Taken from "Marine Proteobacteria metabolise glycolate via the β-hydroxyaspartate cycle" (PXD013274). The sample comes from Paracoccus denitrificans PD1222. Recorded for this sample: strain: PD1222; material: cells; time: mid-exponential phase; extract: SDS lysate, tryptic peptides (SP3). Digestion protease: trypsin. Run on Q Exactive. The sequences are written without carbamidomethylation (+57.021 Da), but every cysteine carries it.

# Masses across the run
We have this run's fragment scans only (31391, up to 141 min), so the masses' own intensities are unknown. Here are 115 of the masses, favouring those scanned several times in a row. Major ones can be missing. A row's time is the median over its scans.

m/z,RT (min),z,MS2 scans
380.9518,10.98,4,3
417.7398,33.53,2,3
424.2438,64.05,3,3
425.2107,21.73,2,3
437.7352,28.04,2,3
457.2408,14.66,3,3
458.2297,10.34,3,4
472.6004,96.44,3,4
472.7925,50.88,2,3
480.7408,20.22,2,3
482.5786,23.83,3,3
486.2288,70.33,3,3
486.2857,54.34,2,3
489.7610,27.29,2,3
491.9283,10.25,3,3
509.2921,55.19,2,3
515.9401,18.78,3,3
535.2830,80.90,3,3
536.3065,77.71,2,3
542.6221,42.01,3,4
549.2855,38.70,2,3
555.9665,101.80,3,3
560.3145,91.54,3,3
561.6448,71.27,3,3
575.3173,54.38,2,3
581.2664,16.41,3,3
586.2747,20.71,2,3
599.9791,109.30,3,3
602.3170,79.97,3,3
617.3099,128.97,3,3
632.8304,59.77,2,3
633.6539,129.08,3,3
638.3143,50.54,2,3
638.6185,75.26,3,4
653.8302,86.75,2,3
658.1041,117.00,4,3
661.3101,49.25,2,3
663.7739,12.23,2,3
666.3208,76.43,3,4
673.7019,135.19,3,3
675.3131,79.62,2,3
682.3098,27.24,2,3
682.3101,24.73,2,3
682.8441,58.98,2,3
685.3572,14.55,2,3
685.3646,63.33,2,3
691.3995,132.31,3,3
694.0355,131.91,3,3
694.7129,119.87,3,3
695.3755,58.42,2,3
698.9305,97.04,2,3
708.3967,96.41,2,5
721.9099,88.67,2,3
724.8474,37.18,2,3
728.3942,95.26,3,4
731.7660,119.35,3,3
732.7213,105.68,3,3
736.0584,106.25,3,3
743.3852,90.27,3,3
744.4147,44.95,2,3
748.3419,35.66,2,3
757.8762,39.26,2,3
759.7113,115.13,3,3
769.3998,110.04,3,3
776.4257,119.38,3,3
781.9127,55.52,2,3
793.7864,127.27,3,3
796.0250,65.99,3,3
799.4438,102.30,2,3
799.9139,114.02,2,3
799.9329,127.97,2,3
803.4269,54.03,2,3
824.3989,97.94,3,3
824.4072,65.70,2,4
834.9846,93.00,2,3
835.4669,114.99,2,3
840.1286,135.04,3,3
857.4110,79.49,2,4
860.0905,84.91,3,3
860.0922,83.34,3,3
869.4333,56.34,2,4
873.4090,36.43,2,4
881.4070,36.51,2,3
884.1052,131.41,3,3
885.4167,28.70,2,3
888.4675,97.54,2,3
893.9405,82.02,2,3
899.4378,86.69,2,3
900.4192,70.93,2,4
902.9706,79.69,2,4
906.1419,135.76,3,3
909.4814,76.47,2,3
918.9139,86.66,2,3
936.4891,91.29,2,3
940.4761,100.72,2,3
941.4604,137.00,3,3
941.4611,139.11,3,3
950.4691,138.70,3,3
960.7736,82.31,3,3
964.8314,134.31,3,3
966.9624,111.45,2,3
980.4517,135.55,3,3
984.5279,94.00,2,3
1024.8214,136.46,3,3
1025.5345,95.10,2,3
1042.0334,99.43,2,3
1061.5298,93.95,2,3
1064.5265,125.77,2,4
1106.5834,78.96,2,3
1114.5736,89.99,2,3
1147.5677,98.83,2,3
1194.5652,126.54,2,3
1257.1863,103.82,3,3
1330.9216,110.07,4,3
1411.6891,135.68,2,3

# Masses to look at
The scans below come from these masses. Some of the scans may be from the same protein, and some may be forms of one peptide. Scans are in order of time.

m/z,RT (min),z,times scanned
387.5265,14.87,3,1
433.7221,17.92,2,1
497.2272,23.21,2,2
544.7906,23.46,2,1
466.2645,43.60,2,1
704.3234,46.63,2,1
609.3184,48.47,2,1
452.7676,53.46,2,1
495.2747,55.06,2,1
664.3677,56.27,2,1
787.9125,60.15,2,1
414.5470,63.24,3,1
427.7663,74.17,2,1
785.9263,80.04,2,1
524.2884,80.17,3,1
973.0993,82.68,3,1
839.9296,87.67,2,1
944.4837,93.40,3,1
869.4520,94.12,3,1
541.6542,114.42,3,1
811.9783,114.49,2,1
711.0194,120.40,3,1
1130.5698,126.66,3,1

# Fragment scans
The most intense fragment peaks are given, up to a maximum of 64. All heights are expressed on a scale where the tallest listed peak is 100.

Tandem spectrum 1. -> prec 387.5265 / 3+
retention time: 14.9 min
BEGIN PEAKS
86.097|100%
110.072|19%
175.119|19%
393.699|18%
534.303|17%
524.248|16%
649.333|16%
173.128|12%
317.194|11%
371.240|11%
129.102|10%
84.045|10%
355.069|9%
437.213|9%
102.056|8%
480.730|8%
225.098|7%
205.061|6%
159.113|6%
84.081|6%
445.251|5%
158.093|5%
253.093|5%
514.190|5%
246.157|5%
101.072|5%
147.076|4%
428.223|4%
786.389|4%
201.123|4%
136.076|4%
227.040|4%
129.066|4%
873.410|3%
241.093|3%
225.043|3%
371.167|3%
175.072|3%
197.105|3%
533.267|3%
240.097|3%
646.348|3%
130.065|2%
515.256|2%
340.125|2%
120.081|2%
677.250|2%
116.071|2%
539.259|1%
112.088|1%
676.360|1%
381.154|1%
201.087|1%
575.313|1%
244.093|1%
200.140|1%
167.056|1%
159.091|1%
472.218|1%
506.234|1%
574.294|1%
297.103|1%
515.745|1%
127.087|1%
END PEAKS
Explained peaks:
175.119	y1
371.240	y3
534.303	y4
649.333	y5
786.389	y6
393.699	y6(2+)
437.213	y7(2+)
480.730	y8(2+)
524.248	y9(2+)
201.123	b2
158.093	y1-17
472.218	y8-17(2+)
173.128	a2
147.076	int. SS-28
175.072	int. SS
197.105	int. SH-28
225.098	int. SH
253.093	int. HD
340.125	int. SHD
86.097	immonium L/I
110.072	immonium H
112.088	immonium R-17
136.076	immonium Y
Shortlist: {"ISSSHDYPVR": 0.99}
Source protein: DNA gyrase subunit A (gyrA, A1B8T7)

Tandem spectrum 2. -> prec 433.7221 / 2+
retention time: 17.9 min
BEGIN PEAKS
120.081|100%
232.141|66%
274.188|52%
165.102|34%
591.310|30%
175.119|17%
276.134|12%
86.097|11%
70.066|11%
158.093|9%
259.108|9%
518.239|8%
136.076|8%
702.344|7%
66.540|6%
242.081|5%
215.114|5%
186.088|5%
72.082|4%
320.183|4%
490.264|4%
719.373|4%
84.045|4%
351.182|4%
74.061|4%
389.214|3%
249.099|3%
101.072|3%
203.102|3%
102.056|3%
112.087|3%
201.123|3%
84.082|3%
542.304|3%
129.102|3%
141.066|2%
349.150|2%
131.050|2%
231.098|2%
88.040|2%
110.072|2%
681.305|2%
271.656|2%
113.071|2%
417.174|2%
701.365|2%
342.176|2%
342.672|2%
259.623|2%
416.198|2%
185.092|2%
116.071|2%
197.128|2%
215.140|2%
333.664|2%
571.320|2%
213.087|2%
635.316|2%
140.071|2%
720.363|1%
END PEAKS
Explained peaks:
175.119	y1
274.188	y2
389.214	y3
490.264	y4
591.310	y5
719.373	y6
276.134	b2
158.093	y1-17
701.365	y6-18
702.344	y6-17
351.182	y6-18(2+)
259.108	b2-17
185.092	int. TT-18
203.102	int. TT
72.082	immonium V
74.061	immonium T
84.045	immonium Q-17
88.040	immonium D
101.072	immonium Q
112.087	immonium R-17
120.081	immonium F
Shortlist: {"FQTTDVR": 0.99}
Source protein: DNA gyrase subunit A (gyrA, A1B8T7)

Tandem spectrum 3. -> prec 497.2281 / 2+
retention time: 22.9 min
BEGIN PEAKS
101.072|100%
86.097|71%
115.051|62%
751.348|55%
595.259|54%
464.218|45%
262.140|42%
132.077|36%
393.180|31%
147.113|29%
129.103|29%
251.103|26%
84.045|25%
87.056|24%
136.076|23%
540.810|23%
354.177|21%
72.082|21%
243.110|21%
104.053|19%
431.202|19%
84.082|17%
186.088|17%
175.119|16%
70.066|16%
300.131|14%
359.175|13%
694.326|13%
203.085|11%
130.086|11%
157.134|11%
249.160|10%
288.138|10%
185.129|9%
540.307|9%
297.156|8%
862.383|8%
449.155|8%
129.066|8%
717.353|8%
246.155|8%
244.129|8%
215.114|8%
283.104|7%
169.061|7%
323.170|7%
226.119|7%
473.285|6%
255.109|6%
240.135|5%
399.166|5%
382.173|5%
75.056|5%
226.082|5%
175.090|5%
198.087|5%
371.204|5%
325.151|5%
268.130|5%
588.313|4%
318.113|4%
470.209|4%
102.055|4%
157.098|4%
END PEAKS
Explained peaks:
147.113	y1
262.140	y2
393.180	y3
464.218	y4
595.259	y5
694.326	y6
751.348	y7
115.051	b2
243.110	b3
300.131	b4
129.103	y1-18
130.086	y1-17
244.129	y2-18
862.383	y8-17
431.202	y8-18(2+)
226.082	b3-17
283.104	b4-17
382.173	b5-17
87.056	a2
215.114	a3
157.098	int. GV
175.090	int. MA-28
186.088	int. GQ
203.085	int. MA
288.138	int. GVM
318.113	int. AMD
359.175	int. GVMA
449.155	int. MAMD
72.082	immonium V
84.045	immonium Q-17
84.082	immonium K-17
101.072	immonium Q
104.053	immonium M
Shortlist: {"GGQGVMAMDK": 0.99}
Source protein: DNA gyrase subunit A (gyrA, A1B8T7)

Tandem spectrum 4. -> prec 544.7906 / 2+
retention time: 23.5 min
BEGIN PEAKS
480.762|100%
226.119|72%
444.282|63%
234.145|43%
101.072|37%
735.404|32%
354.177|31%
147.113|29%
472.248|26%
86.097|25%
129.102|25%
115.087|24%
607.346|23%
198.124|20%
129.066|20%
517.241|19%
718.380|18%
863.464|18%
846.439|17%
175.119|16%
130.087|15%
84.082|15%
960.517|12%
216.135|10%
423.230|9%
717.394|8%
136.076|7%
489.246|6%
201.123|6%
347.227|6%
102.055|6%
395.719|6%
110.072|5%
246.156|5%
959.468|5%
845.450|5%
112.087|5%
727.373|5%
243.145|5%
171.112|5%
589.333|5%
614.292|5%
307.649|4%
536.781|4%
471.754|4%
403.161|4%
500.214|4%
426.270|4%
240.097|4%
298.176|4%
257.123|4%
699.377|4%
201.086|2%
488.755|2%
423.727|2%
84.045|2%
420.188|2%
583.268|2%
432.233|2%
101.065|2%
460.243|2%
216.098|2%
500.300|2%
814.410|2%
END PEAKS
Explained peaks:
147.113	y1
234.145	y2
347.227	y3
444.282	y4
607.346	y5
735.404	y6
863.464	y7
432.233	y7(2+)
960.517	y8
480.762	y8(2+)
129.066	b2
226.119	b3
354.177	b4
129.102	y1-18
130.087	y1-17
216.135	y2-18
426.270	y4-18
589.333	y5-18
717.394	y6-18
718.380	y6-17
845.450	y7-18
846.439	y7-17
423.230	y7-18(2+)
423.727	y7-17(2+)
471.754	y8-18(2+)
472.248	y8-17(2+)
101.072	a2
198.124	a3
201.123	int. LS
257.123	int. QQ
298.176	int. PLS
420.188	int. QQY
517.241	int. PQQY
614.292	int. PQQYP
727.373	int. PQQYPL
84.045	immonium Q-17
84.082	immonium K-17
86.097	immonium L/I
136.076	immonium Y
Shortlist: {"GAPQQYPLSK": 0.99}
Source protein: Outer membrane lipoprotein carrier protein LolA (Pden_2669, A1B5G2)

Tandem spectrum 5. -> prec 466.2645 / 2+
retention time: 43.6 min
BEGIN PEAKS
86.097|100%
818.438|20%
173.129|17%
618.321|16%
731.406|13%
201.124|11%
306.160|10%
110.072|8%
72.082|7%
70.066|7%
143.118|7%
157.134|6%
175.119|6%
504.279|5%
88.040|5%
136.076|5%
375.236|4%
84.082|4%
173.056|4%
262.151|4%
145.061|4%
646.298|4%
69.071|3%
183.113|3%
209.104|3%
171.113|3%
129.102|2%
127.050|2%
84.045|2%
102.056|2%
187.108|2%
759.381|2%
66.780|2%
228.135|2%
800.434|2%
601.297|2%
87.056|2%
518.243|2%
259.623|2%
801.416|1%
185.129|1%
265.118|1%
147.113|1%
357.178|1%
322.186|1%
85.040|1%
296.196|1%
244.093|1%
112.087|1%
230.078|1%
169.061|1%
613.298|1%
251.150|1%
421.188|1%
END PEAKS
Explained peaks:
175.119	y1
262.151	y2
375.236	y3
504.279	y4
618.321	y5
731.406	y6
818.438	y7
201.124	b2
601.297	y5-17
800.434	y7-18
801.416	y7-17
183.113	b2-18
296.196	b3-18
173.129	a2
228.135	int. LN
244.093	int. NE
357.178	int. LNE
84.045	immonium E-18
86.097	immonium L/I
87.056	immonium N
102.056	immonium E
112.087	immonium R-17
Shortlist: {"ISLNEISR": 0.99}
Source protein: Outer membrane lipoprotein carrier protein LolA (Pden_2669, A1B5G2)
Looks chimeric with: DGGSIAHLGAPDMR [z=3] - b2 173.056, b3 230.078, y2 306.160, y3 421.188, y4 518.243, y6 646.298, y7 759.381

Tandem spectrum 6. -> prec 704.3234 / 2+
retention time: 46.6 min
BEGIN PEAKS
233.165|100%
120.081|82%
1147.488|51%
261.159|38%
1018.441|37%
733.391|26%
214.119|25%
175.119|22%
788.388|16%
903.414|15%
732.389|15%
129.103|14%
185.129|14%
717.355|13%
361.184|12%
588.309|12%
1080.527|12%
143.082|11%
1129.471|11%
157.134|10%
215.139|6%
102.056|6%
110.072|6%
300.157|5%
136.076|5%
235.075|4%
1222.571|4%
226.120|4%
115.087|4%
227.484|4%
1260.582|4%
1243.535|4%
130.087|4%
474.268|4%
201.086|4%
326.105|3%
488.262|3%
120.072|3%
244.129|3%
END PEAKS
Explained peaks:
175.119	y1
361.184	y3
474.268	y4
588.309	y5
717.355	y6
788.388	y7
903.414	y8
1018.441	y9
1147.488	y10
1260.582	y11
261.159	b2
1129.471	y10-18
1243.535	y11-17
233.165	a2
201.086	int. AE
300.157	int. LGE
102.056	immonium E
120.081	immonium F
Shortlist: {"FLEDDAENLGER": 0.99}
Source protein: Patatin (Pden_1814, A1B317)

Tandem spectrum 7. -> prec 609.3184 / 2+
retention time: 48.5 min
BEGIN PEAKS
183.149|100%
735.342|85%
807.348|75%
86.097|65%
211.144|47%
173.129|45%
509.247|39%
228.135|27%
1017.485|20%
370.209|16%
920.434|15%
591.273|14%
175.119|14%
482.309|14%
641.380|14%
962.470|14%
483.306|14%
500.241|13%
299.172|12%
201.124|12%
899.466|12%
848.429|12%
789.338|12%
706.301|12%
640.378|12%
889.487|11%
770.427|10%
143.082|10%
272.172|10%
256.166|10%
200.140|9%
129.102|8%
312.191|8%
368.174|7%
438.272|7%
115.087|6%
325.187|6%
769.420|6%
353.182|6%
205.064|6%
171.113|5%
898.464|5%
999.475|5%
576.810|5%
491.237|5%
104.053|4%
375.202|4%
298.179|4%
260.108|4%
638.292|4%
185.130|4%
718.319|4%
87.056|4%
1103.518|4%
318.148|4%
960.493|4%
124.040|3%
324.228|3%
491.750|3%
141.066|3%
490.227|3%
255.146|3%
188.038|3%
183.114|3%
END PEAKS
Explained peaks:
175.119	y1
509.247	y4
638.292	y5
735.342	y6
368.174	y6(2+)
848.429	y7
962.470	y8
143.082	b2
256.166	b3
370.209	b4
491.237	y4-18
718.319	y6-17
353.182	b4-17
115.087	a2
299.172	int. ALN
325.187	int. NLP
438.272	int. LNLP
86.097	immonium L/I
87.056	immonium N
Shortlist: {"AALNLPEGNYR": 0.99}
Source protein: Phosphomannomutase (Pden_2173, A1B421)

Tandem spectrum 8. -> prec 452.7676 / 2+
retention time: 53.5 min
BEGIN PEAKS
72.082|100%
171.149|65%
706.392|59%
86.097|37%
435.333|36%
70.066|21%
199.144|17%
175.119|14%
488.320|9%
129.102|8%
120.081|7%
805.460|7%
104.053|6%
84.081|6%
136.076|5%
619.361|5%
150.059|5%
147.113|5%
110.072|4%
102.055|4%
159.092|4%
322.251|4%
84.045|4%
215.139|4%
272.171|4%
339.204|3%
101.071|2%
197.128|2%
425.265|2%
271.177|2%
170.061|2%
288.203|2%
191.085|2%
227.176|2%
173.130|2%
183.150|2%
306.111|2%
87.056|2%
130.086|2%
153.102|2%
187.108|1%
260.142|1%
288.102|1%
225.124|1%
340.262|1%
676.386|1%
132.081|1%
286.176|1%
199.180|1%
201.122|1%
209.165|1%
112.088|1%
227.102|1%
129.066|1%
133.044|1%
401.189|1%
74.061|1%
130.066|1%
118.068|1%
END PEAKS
Explained peaks:
175.119	y1
288.203	y2
488.320	y4
619.361	y5
706.392	y6
805.460	y7
199.144	b2
286.176	b3
271.177	y2-17
171.149	a2
173.130	int. SI-28
187.108	int. VS
199.180	int. II-28
201.122	int. SI
227.176	int. II
288.102	int. SMS-18
306.111	int. SMS
72.082	immonium V
86.097	immonium L/I
104.053	immonium M
112.088	immonium R-17
Shortlist: {"VVSMSIIR": 0.99}
Source protein: DNA gyrase subunit A (gyrA, A1B8T7)

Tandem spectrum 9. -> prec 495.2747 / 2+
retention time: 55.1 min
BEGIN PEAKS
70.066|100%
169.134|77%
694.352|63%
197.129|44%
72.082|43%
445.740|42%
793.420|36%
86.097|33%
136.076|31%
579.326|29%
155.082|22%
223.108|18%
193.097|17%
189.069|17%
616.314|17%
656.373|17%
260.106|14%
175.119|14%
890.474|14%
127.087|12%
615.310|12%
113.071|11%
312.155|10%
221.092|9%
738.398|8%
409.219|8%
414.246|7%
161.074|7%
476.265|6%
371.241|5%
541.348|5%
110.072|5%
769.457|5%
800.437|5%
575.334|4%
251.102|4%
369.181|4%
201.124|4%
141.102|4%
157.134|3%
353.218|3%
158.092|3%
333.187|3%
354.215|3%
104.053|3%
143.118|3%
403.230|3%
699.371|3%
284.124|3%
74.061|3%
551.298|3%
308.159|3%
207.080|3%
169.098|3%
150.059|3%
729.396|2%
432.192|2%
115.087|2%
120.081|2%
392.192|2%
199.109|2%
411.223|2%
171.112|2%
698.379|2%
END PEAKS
Explained peaks:
175.119	y1
409.219	y3
579.326	y5
694.352	y6
793.420	y7
890.474	y8
445.740	y8(2+)
197.129	b2
411.223	b4
158.092	y1-17
392.192	y3-17
169.134	a2
143.118	int. GI-28
171.112	int. GI
201.124	int. IS
312.155	int. PVD
70.066	immonium P
72.082	immonium V
86.097	immonium L/I
120.081	immonium F
Shortlist: {"VPVDGISFR": 0.99}
Source protein: DNA gyrase subunit A (gyrA, A1B8T7)

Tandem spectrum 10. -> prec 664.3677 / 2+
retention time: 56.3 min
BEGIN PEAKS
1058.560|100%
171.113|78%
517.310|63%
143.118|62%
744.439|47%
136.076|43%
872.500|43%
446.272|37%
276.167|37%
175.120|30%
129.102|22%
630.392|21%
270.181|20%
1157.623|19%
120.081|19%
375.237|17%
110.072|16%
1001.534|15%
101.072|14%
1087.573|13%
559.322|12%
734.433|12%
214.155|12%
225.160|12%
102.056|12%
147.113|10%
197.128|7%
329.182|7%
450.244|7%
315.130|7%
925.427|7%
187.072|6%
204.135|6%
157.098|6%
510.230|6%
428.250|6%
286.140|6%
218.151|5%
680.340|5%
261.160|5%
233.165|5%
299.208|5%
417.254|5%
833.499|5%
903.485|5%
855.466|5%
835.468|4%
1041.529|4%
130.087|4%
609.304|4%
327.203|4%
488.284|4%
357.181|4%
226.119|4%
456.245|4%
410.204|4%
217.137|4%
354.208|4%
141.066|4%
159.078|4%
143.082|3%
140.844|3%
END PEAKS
Explained peaks:
175.120	y1
276.167	y2
375.237	y3
446.272	y4
517.310	y5
630.392	y6
744.439	y7
872.500	y8
1001.534	y9
1058.560	y10
1157.623	y11
171.113	b2
270.181	b3
327.203	b4
456.245	b5
855.466	y8-17
1041.529	y10-17
680.340	b7-18
143.118	a2
299.208	a4
428.250	a5
129.102	int. VG-28
143.082	int. AA
157.098	int. VG
159.078	int. GE-28
187.072	int. GE
286.140	int. VGE
315.130	int. GEQ
101.072	immonium Q
102.056	immonium E
Shortlist: {"GLVGEQNLAAVTR": 0.99}
Source protein: Divalent metal cation transporter (Pden_0319, A1AYT9)
Looks chimeric with: ARPGGVPVVYASSAAVYGDR [z=3] - y4 510.230, y5 609.304, b8 734.433, b9 833.499

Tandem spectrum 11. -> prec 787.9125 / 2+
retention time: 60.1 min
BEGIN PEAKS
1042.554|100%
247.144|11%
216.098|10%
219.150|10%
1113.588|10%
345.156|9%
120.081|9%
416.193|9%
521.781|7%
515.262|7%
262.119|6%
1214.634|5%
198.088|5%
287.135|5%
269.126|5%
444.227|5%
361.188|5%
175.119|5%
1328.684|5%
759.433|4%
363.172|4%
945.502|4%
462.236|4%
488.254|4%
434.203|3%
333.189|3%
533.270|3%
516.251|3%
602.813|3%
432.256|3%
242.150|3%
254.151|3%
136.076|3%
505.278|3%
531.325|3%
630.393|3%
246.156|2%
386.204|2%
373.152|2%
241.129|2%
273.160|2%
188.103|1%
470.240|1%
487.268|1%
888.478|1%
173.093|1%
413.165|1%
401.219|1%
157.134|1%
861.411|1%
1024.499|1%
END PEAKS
Explained peaks:
175.119	y1
246.156	y2
432.256	y4
531.325	y5
630.393	y6
759.433	y7
888.478	y8
945.502	y9
1042.554	y10
521.781	y10(2+)
1113.588	y11
1214.634	y12
1328.684	y13
247.144	b2
361.188	b3
462.236	b4
533.270	b5
444.227	b4-18
515.262	b5-18
516.251	b5-17
219.150	a2
333.189	a3
505.278	a5
173.093	int. TA
188.103	int. NT-28
198.088	int. NT-18
216.098	int. NT
262.119	int. FN
269.126	int. NTA-18
287.135	int. NTA
413.165	int. PGEE
434.203	int. FNTA
120.081	immonium F
Shortlist: {"VFNTAPGEEVVSVAR": 0.99}
Source protein: DNA gyrase subunit A (gyrA, A1B8T7)

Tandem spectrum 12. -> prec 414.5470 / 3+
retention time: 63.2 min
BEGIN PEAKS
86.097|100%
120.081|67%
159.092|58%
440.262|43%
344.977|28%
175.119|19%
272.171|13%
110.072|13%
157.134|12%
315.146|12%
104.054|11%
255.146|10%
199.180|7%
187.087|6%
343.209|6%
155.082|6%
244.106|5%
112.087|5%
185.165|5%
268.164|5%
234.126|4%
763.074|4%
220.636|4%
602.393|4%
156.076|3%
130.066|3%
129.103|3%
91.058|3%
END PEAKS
Explained peaks:
175.119	y1
272.171	y2
343.209	y3
440.262	y4
220.636	y4(2+)
255.146	y2-17
86.097	immonium L/I
104.054	immonium M
110.072	immonium H
112.087	immonium R-17
120.081	immonium F
159.092	immonium W
Shortlist: {"WLHSMFPAPR": 0.90}
Source protein: Patatin (Pden_1814, A1B317)

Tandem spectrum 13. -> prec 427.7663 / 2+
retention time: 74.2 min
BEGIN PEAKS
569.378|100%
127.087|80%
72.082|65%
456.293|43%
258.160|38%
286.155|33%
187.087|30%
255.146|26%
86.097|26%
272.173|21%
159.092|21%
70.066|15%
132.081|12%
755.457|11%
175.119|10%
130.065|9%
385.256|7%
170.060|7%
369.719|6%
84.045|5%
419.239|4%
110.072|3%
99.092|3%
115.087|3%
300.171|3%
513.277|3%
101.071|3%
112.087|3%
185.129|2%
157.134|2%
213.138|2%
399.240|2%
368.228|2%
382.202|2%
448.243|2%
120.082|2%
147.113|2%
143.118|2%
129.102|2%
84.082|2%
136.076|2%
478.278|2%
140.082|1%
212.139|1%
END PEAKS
Explained peaks:
175.119	y1
272.173	y2
385.256	y3
456.293	y4
569.378	y5
755.457	y6
286.155	b2
399.240	b3
255.146	y2-17
368.228	y3-17
369.719	y6-17(2+)
258.160	a2
157.134	int. LA-28
185.129	int. LA
300.171	int. WL
70.066	immonium P
72.082	immonium V
86.097	immonium L/I
112.087	immonium R-17
159.092	immonium W
Shortlist: {"VWLAIPR": 0.99}
Source protein: Zinc finger CHCC-type domain-containing protein (Pden_1854, A1B357)

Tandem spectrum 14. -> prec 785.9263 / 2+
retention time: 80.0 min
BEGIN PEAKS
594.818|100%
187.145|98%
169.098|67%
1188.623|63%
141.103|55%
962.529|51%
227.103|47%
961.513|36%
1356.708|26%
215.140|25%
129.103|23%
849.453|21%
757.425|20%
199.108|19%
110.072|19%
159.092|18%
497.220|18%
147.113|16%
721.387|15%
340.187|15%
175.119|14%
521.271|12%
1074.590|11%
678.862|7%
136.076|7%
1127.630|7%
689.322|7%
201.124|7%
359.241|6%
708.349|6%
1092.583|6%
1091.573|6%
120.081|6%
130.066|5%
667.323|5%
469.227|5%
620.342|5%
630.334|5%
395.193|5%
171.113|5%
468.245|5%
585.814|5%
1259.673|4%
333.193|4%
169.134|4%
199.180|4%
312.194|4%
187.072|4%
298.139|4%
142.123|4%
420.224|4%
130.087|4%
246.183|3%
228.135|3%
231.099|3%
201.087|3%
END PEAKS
Explained peaks:
147.113	y1
333.193	y2
420.224	y3
521.271	y4
620.342	y5
721.387	y6
849.453	y7
962.529	y8
1091.573	y9
1188.623	y10
594.818	y10(2+)
1259.673	y11
630.334	y11(2+)
1356.708	y12
678.862	y12(2+)
215.140	b2
312.194	b3
129.103	y1-18
130.087	y1-17
585.814	y10-18(2+)
187.145	a2
141.103	int. PA-28
169.098	int. PA
199.108	int. PE-28
201.124	int. TV
227.103	int. PE
298.139	int. APE
340.187	int. PEI
395.193	int. PAPE
468.245	int. PEIQ
159.092	immonium W
1092.583	y9 iso1
Shortlist: {"TIPAPEIQTVTSWK": 0.99}
Source protein: Zinc finger CHCC-type domain-containing protein (Pden_1854, A1B357)

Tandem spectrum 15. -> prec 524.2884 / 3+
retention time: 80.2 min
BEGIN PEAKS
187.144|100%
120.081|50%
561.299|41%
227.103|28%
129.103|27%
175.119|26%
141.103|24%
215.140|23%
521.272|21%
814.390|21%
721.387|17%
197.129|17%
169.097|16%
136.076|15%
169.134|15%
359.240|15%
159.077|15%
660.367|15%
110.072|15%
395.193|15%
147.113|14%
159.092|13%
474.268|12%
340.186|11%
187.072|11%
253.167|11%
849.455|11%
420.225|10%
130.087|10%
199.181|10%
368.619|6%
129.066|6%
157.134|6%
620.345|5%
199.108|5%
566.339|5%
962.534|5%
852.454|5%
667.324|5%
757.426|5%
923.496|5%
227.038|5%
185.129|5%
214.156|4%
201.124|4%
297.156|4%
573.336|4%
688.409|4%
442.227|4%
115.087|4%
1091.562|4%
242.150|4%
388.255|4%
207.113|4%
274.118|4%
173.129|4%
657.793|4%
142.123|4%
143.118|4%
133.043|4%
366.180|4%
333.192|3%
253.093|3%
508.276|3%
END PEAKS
The same neutral mass as scan 14, at another charge and at about the same time. Recurring here: scan 14's y2, y3, y4, y5, y6, y7, y8 and y9.
Explained peaks:
147.113	y1
333.192	y2
420.225	y3
521.272	y4
620.345	y5
721.387	y6
849.455	y7
962.534	y8
1091.562	y9
215.140	b2
129.103	y1-18
130.087	y1-17
197.129	b2-18
187.144	a2
340.186	int. PEI
395.193	int. PAPE
508.276	int. PAPEI
159.092	immonium W
Shortlist: {"TIPAPEIQTVTSWK": 0.99}
Source protein: Zinc finger CHCC-type domain-containing protein (Pden_1854, A1B357)
Looks chimeric with: MIDHIGFPVSDLAR [z=3] - y1 175.119, y3 359.240, y4 474.268, y5 561.299, y6 660.367, b6 667.324, y7 757.426, b7 814.390

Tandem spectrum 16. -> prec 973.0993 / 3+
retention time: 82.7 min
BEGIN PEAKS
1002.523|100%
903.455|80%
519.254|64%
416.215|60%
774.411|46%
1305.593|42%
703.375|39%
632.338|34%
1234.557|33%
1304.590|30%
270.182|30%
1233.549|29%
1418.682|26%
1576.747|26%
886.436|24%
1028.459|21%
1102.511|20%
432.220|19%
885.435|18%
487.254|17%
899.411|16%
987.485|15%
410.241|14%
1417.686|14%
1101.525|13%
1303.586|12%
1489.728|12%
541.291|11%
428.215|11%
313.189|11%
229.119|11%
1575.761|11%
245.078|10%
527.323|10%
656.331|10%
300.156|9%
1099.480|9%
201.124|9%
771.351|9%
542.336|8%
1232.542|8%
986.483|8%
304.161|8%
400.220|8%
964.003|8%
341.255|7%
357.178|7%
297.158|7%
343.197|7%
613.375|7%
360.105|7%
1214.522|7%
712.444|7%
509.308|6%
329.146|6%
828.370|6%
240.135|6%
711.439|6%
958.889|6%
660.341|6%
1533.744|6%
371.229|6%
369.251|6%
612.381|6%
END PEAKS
Explained peaks:
304.161	y2
432.220	y3
519.254	y4
632.338	y5
703.375	y6
774.411	y7
903.455	y8
1002.523	y9
300.156	b3
357.178	b4
428.215	b5
656.331	b7
771.351	b8
828.370	b9
899.411	b10
1028.459	b11
1214.522	b13
886.436	y8-17
400.220	a5
201.124	int. IS
229.119	int. VE
245.078	int. DE
313.189	int. NVV
329.146	int. DNV
343.197	int. AAIS
360.105	int. DED
Shortlist: {"AVEGALDDGAEADEDEDNVVEAAISQER": 0.99}
Source protein: DNA gyrase subunit A (gyrA, A1B8T7)
Looks chimeric with: VGIVSALAMDTPETAAPGDK [z=2] - b3 270.182, b4 369.251, y4 416.215, y5 487.254, b6 527.323, b8 711.439, y9 885.435, y10 986.483, y12 1232.542, y13 1303.586

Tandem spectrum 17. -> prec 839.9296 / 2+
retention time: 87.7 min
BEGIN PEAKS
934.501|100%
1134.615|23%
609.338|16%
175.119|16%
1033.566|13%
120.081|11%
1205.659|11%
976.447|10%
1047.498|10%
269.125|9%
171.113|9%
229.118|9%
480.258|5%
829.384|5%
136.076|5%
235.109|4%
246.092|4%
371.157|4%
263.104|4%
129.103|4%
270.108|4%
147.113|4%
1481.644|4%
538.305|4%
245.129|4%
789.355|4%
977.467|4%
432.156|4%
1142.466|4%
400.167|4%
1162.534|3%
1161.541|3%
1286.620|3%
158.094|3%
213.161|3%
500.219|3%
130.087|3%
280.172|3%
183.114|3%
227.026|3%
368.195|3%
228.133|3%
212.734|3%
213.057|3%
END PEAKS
Explained peaks:
175.119	y1
609.338	y5
934.501	y8
1033.566	y9
1134.615	y10
1205.659	y11
229.118	b2
158.094	y1-17
235.109	int. AY
246.092	int. MN
432.156	int. DMNA
136.076	immonium Y
Shortlist: {"LDMNATVPLDSIAYR": 0.99}
Source protein: Protocatechuate 3,4-dioxygenase, beta subunit (Pden_3493, A1B7R9)
Looks chimeric with: TPGDFNAFSFDAAYR [z=2] - b4 371.157, y4 480.258, y7 829.384, y9 1047.498, y10 1161.541

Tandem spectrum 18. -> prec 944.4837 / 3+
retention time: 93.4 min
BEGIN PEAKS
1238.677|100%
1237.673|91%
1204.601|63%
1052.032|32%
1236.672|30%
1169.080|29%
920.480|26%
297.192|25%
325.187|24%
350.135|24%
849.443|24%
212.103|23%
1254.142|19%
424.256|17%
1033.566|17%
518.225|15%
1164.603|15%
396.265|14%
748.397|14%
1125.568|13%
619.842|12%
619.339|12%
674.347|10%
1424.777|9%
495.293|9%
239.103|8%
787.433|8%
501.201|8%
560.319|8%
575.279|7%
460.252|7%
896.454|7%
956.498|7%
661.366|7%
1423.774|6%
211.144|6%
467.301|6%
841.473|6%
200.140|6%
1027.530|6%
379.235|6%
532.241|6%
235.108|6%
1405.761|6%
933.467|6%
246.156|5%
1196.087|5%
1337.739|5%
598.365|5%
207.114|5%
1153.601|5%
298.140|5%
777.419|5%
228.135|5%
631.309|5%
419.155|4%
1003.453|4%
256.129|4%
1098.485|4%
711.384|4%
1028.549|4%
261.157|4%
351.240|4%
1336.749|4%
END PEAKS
Explained peaks:
560.319	y5
661.366	y6
748.397	y7
849.443	y8
920.480	y9
1033.566	y10
1164.603	y11
1405.761	y13
896.454	y16(2+)
1052.032	y19(2+)
1125.568	y20(2+)
1169.080	y21(2+)
1204.601	y22(2+)
1254.142	y23(2+)
212.103	b3
325.187	b4
424.256	b5
495.293	b6
956.498	b18(2+)
1196.087	y22-17(2+)
711.384	b8-18
297.192	a4
467.301	a6
207.114	int. SF-28
211.144	int. PL
235.108	int. SF
Shortlist: {"GGPLVASFPVDRDDQIMLATSTGQSIR": 0.99}
Source protein: DNA gyrase subunit A (gyrA, A1B8T7)

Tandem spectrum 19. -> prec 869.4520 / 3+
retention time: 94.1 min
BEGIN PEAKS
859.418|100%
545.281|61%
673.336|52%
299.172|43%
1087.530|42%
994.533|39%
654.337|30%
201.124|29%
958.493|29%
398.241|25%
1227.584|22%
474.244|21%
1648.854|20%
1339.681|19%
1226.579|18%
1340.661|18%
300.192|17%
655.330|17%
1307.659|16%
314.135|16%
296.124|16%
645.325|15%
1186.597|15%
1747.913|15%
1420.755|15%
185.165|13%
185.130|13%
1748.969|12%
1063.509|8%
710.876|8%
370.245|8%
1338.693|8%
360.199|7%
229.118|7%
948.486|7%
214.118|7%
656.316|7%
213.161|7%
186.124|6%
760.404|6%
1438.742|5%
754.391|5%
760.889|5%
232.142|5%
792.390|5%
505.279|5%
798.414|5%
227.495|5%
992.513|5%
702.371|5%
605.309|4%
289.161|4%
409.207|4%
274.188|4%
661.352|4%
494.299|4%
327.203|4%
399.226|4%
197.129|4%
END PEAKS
Explained peaks:
232.142	y2
289.161	y3
360.199	y4
474.244	y5
545.281	y6
673.336	y7
859.418	y8
958.493	y9
1087.530	y10
1186.597	y11
213.161	b2
798.414	b7
994.533	b9
1307.659	b12
654.337	b12(2+)
1420.755	b13
710.876	b13(2+)
760.404	b14(2+)
1648.854	b15
1747.913	b16
656.316	y7-17
645.325	b12-18(2+)
702.371	b13-17(2+)
185.165	a2
300.192	a3
197.129	int. PV
201.124	int. LD-28
229.118	int. LD
296.124	int. PDT-18
314.135	int. PDT
409.207	int. PVPD
655.330	int. PDTLVE
Shortlist: {"VLDENARPVPDTLVEVWQANAGGR": 0.99}
Source protein: Protocatechuate 3,4-dioxygenase, beta subunit (Pden_3493, A1B7R9)

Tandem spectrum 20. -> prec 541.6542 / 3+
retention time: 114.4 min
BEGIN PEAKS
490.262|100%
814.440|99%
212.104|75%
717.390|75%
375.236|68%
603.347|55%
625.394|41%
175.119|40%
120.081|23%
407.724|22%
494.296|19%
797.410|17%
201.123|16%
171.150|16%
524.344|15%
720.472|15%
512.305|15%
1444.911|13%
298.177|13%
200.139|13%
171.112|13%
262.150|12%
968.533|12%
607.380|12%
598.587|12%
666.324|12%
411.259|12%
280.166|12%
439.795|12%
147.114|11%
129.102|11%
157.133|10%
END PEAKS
Explained peaks:
175.119	y1
262.150	y2
375.236	y3
490.262	y4
603.347	y5
717.390	y6
814.440	y7
407.724	y7(2+)
512.305	b5
625.394	b6
797.410	y7-17
494.296	b5-18
607.380	b6-18
720.472	b7-18
171.112	a2
201.123	int. LS
212.104	int. PN
280.166	int. PLS-18
298.177	int. PLS
411.259	int. PLSL
524.344	int. PLSLI
Shortlist: {"TPLSLILAPNIDLSR": 0.99}
Source protein: Outer membrane lipoprotein carrier protein LolA (Pden_2669, A1B5G2)

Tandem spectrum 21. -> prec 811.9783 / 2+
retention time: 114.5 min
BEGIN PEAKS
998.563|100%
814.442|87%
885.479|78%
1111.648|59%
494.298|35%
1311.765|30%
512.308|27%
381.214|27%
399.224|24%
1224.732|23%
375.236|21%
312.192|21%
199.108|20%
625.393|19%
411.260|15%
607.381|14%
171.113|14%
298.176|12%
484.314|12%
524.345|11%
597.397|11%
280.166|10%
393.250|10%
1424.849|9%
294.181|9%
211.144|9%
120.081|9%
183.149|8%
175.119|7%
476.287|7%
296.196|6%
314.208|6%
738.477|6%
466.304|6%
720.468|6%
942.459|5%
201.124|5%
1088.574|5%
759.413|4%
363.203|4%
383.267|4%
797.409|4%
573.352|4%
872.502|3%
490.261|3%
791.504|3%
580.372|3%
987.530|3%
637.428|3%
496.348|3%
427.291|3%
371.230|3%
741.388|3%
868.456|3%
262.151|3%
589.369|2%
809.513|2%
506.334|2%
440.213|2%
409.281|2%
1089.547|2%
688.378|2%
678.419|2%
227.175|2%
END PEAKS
The same neutral mass as scan 20, at another charge and at about the same time. The peaks in common include scan 20's b5, b6, y1, y2, y3, y4 and y7.
Explained peaks:
175.119	y1
262.151	y2
375.236	y3
490.261	y4
814.442	y7
885.479	y8
998.563	y9
1111.648	y10
1224.732	y11
1311.765	y12
1424.849	y13
199.108	b2
312.192	b3
399.224	b4
512.308	b5
625.393	b6
738.477	b7
809.513	b8
797.409	y7-17
868.456	y8-17
294.181	b3-18
381.214	b4-18
494.298	b5-18
607.381	b6-18
720.468	b7-18
791.504	b8-18
171.113	a2
371.230	a4
484.314	a5
597.397	a6
183.149	int. PL-28
201.124	int. LS
211.144	int. PL
227.175	int. LI
280.166	int. PLS-18
296.196	int. LSL-18
298.176	int. PLS
314.208	int. LSL
411.260	int. PLSL
427.291	int. LSLI
440.213	int. PNID
524.345	int. PLSLI
637.428	int. PLSLIL
Shortlist: {"TPLSLILAPNIDLSR": 0.99}
Source protein: Outer membrane lipoprotein carrier protein LolA (Pden_2669, A1B5G2)
Looks chimeric with: ERLEAAAGSGFSTATDLADWLVR [z=3] - y4 573.352, y5 688.378, b7 741.388, y6 759.413, y7 872.502, b10 942.459, y8 987.530, y9 1088.574

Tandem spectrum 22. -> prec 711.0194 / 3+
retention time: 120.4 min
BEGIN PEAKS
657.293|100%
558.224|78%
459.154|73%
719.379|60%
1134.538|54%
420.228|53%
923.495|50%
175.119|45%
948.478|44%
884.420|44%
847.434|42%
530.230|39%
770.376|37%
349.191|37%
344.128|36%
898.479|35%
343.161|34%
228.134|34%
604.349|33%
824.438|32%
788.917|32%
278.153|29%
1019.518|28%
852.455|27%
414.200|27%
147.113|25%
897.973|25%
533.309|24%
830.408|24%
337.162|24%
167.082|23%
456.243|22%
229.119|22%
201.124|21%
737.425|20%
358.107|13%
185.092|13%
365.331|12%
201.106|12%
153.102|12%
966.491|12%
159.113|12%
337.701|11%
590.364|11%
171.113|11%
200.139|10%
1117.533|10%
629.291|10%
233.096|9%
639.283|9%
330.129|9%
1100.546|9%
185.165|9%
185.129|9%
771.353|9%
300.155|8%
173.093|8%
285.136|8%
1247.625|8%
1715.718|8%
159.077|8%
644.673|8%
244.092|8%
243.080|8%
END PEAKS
Explained peaks:
147.113	y1
278.153	y2
349.191	y3
420.228	y4
533.309	y5
604.349	y6
719.379	y7
847.434	y8
948.478	y9
1019.518	y10
1134.538	y11
1247.625	y12
344.128	b3
459.154	b4
558.224	b5
657.293	b6
770.376	b7
884.420	b9
830.408	y8-17
639.283	b6-18
201.106	a2
530.230	a5
171.113	int. IG
173.093	int. AT
185.129	int. AL
201.124	int. ID-28
228.134	int. IGG
229.119	int. ID
244.092	int. QD
300.155	int. IDA
330.129	int. DDV
343.161	int. GGID
Shortlist: {"PMDDVVIGGIDATQDALAAMK": 0.90}
Source protein: Monosaccharide ABC transporter substrate-binding protein, CUT2 family (Pden_1684, A1B2N7)

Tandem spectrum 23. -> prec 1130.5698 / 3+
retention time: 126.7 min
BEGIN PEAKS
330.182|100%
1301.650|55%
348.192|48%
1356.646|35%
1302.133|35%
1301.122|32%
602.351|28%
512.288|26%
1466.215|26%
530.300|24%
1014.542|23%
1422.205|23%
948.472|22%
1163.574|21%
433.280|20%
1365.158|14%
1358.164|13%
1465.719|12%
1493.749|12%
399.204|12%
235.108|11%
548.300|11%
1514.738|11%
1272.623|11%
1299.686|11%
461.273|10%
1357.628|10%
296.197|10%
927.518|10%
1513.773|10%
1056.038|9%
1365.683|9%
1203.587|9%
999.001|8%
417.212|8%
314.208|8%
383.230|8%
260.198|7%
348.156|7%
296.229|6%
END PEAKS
Explained peaks:
260.198	y2
602.351	y5
927.518	y8
1014.542	y9
1299.686	y12
1493.749	y14
948.472	y18(2+)
999.001	y19(2+)
1163.574	y22(2+)
1272.623	y24(2+)
1301.122	y25(2+)
1365.158	y26(2+)
235.108	b2
348.192	b3
461.273	b4
548.300	b5
1356.646	y26-17(2+)
330.182	b3-18
530.300	b5-18
433.280	a4
296.197	int. SLI-18
314.208	int. SLI
Shortlist: {"FSLISLQGSMSEITGPTFGHGDISPIDNDLIK": 0.99}
Source protein: Protocatechuate 3,4-dioxygenase, beta subunit (Pden_3493, A1B7R9)

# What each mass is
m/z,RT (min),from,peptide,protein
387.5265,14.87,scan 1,ISSSHDYPVR,gyrA
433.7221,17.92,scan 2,FQTTDVR,gyrA
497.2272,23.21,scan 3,GGQGVMAMDK,gyrA
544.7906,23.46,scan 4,GAPQQYPLSK,Outer membrane lipoprotein carrier protein LolA (A1B5G2)
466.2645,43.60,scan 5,ISLNEISR,Outer membrane lipoprotein carrier protein LolA (A1B5G2)
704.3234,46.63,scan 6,FLEDDAENLGER,Patatin (A1B317)
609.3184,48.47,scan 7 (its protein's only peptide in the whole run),AALNLPEGNYR,Phosphomannomutase (A1B421) (rests on one peptide)
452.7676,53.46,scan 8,VVSMSIIR,gyrA
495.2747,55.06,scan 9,VPVDGISFR,gyrA
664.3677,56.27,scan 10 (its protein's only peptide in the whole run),GLVGEQNLAAVTR,Divalent metal cation transporter (A1AYT9) (rests on one peptide)
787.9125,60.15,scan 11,VFNTAPGEEVVSVAR,gyrA
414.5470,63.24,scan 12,WLHSMFPAPR,Patatin (A1B317)
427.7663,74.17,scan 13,VWLAIPR,Zinc finger CHCC-type domain-containing protein (A1B357)
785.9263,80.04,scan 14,TIPAPEIQTVTSWK,Zinc finger CHCC-type domain-containing protein (A1B357)
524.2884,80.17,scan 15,TIPAPEIQTVTSWK,Zinc finger CHCC-type domain-containing protein (A1B357)
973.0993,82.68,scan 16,AVEGALDDGAEADEDEDNVVEAAISQER,gyrA
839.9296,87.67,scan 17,LDMNATVPLDSIAYR,"Protocatechuate 3,4-dioxygenase, beta subunit (A1B7R9)"
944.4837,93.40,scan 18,GGPLVASFPVDRDDQIMLATSTGQSIR,gyrA
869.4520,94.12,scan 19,VLDENARPVPDTLVEVWQANAGGR,"Protocatechuate 3,4-dioxygenase, beta subunit (A1B7R9)"
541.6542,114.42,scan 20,TPLSLILAPNIDLSR,Outer membrane lipoprotein carrier protein LolA (A1B5G2)
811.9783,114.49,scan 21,TPLSLILAPNIDLSR,Outer membrane lipoprotein carrier protein LolA (A1B5G2)
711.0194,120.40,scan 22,PMDDVVIGGIDATQDALAAMK,"Monosaccharide ABC transporter substrate-binding protein, CUT2 family (A1B2N7)"
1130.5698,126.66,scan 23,FSLISLQGSMSEITGPTFGHGDISPIDNDLIK,"Protocatechuate 3,4-dioxygenase, beta subunit (A1B7R9)"

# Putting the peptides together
- Scans 1, 2, 3, 8, 9, 11, 16 and 18: 8 peptides of DNA gyrase subunit A (gyrA, A1B8T7). These scans cover residues 718-724, 745-752, 770-797, 819-828, 831-840, 844-879 and 888-902 of its 913 residues.
- Scans 4, 5, 20 and 21: 3 peptides of Outer membrane lipoprotein carrier protein LolA (Pden_2669, A1B5G2). These scans cover residues 25-32 and 93-117 of its 198 residues.
- Scans 6 and 12: 2 peptides of Patatin (Pden_1814, A1B317). These scans cover residues 89-98 and 328-339 of its 351 residues.
- Scans 13, 14 and 15: 2 peptides of Zinc finger CHCC-type domain-containing protein (Pden_1854, A1B357). These scans cover residues 2-15 and 31-37 of its 62 residues.
- Scans 17, 19 and 23: 3 peptides of Protocatechuate 3,4-dioxygenase, beta subunit (Pden_3493, A1B7R9). These scans cover residues 32-63, 82-105 and 206-220 of its 240 residues.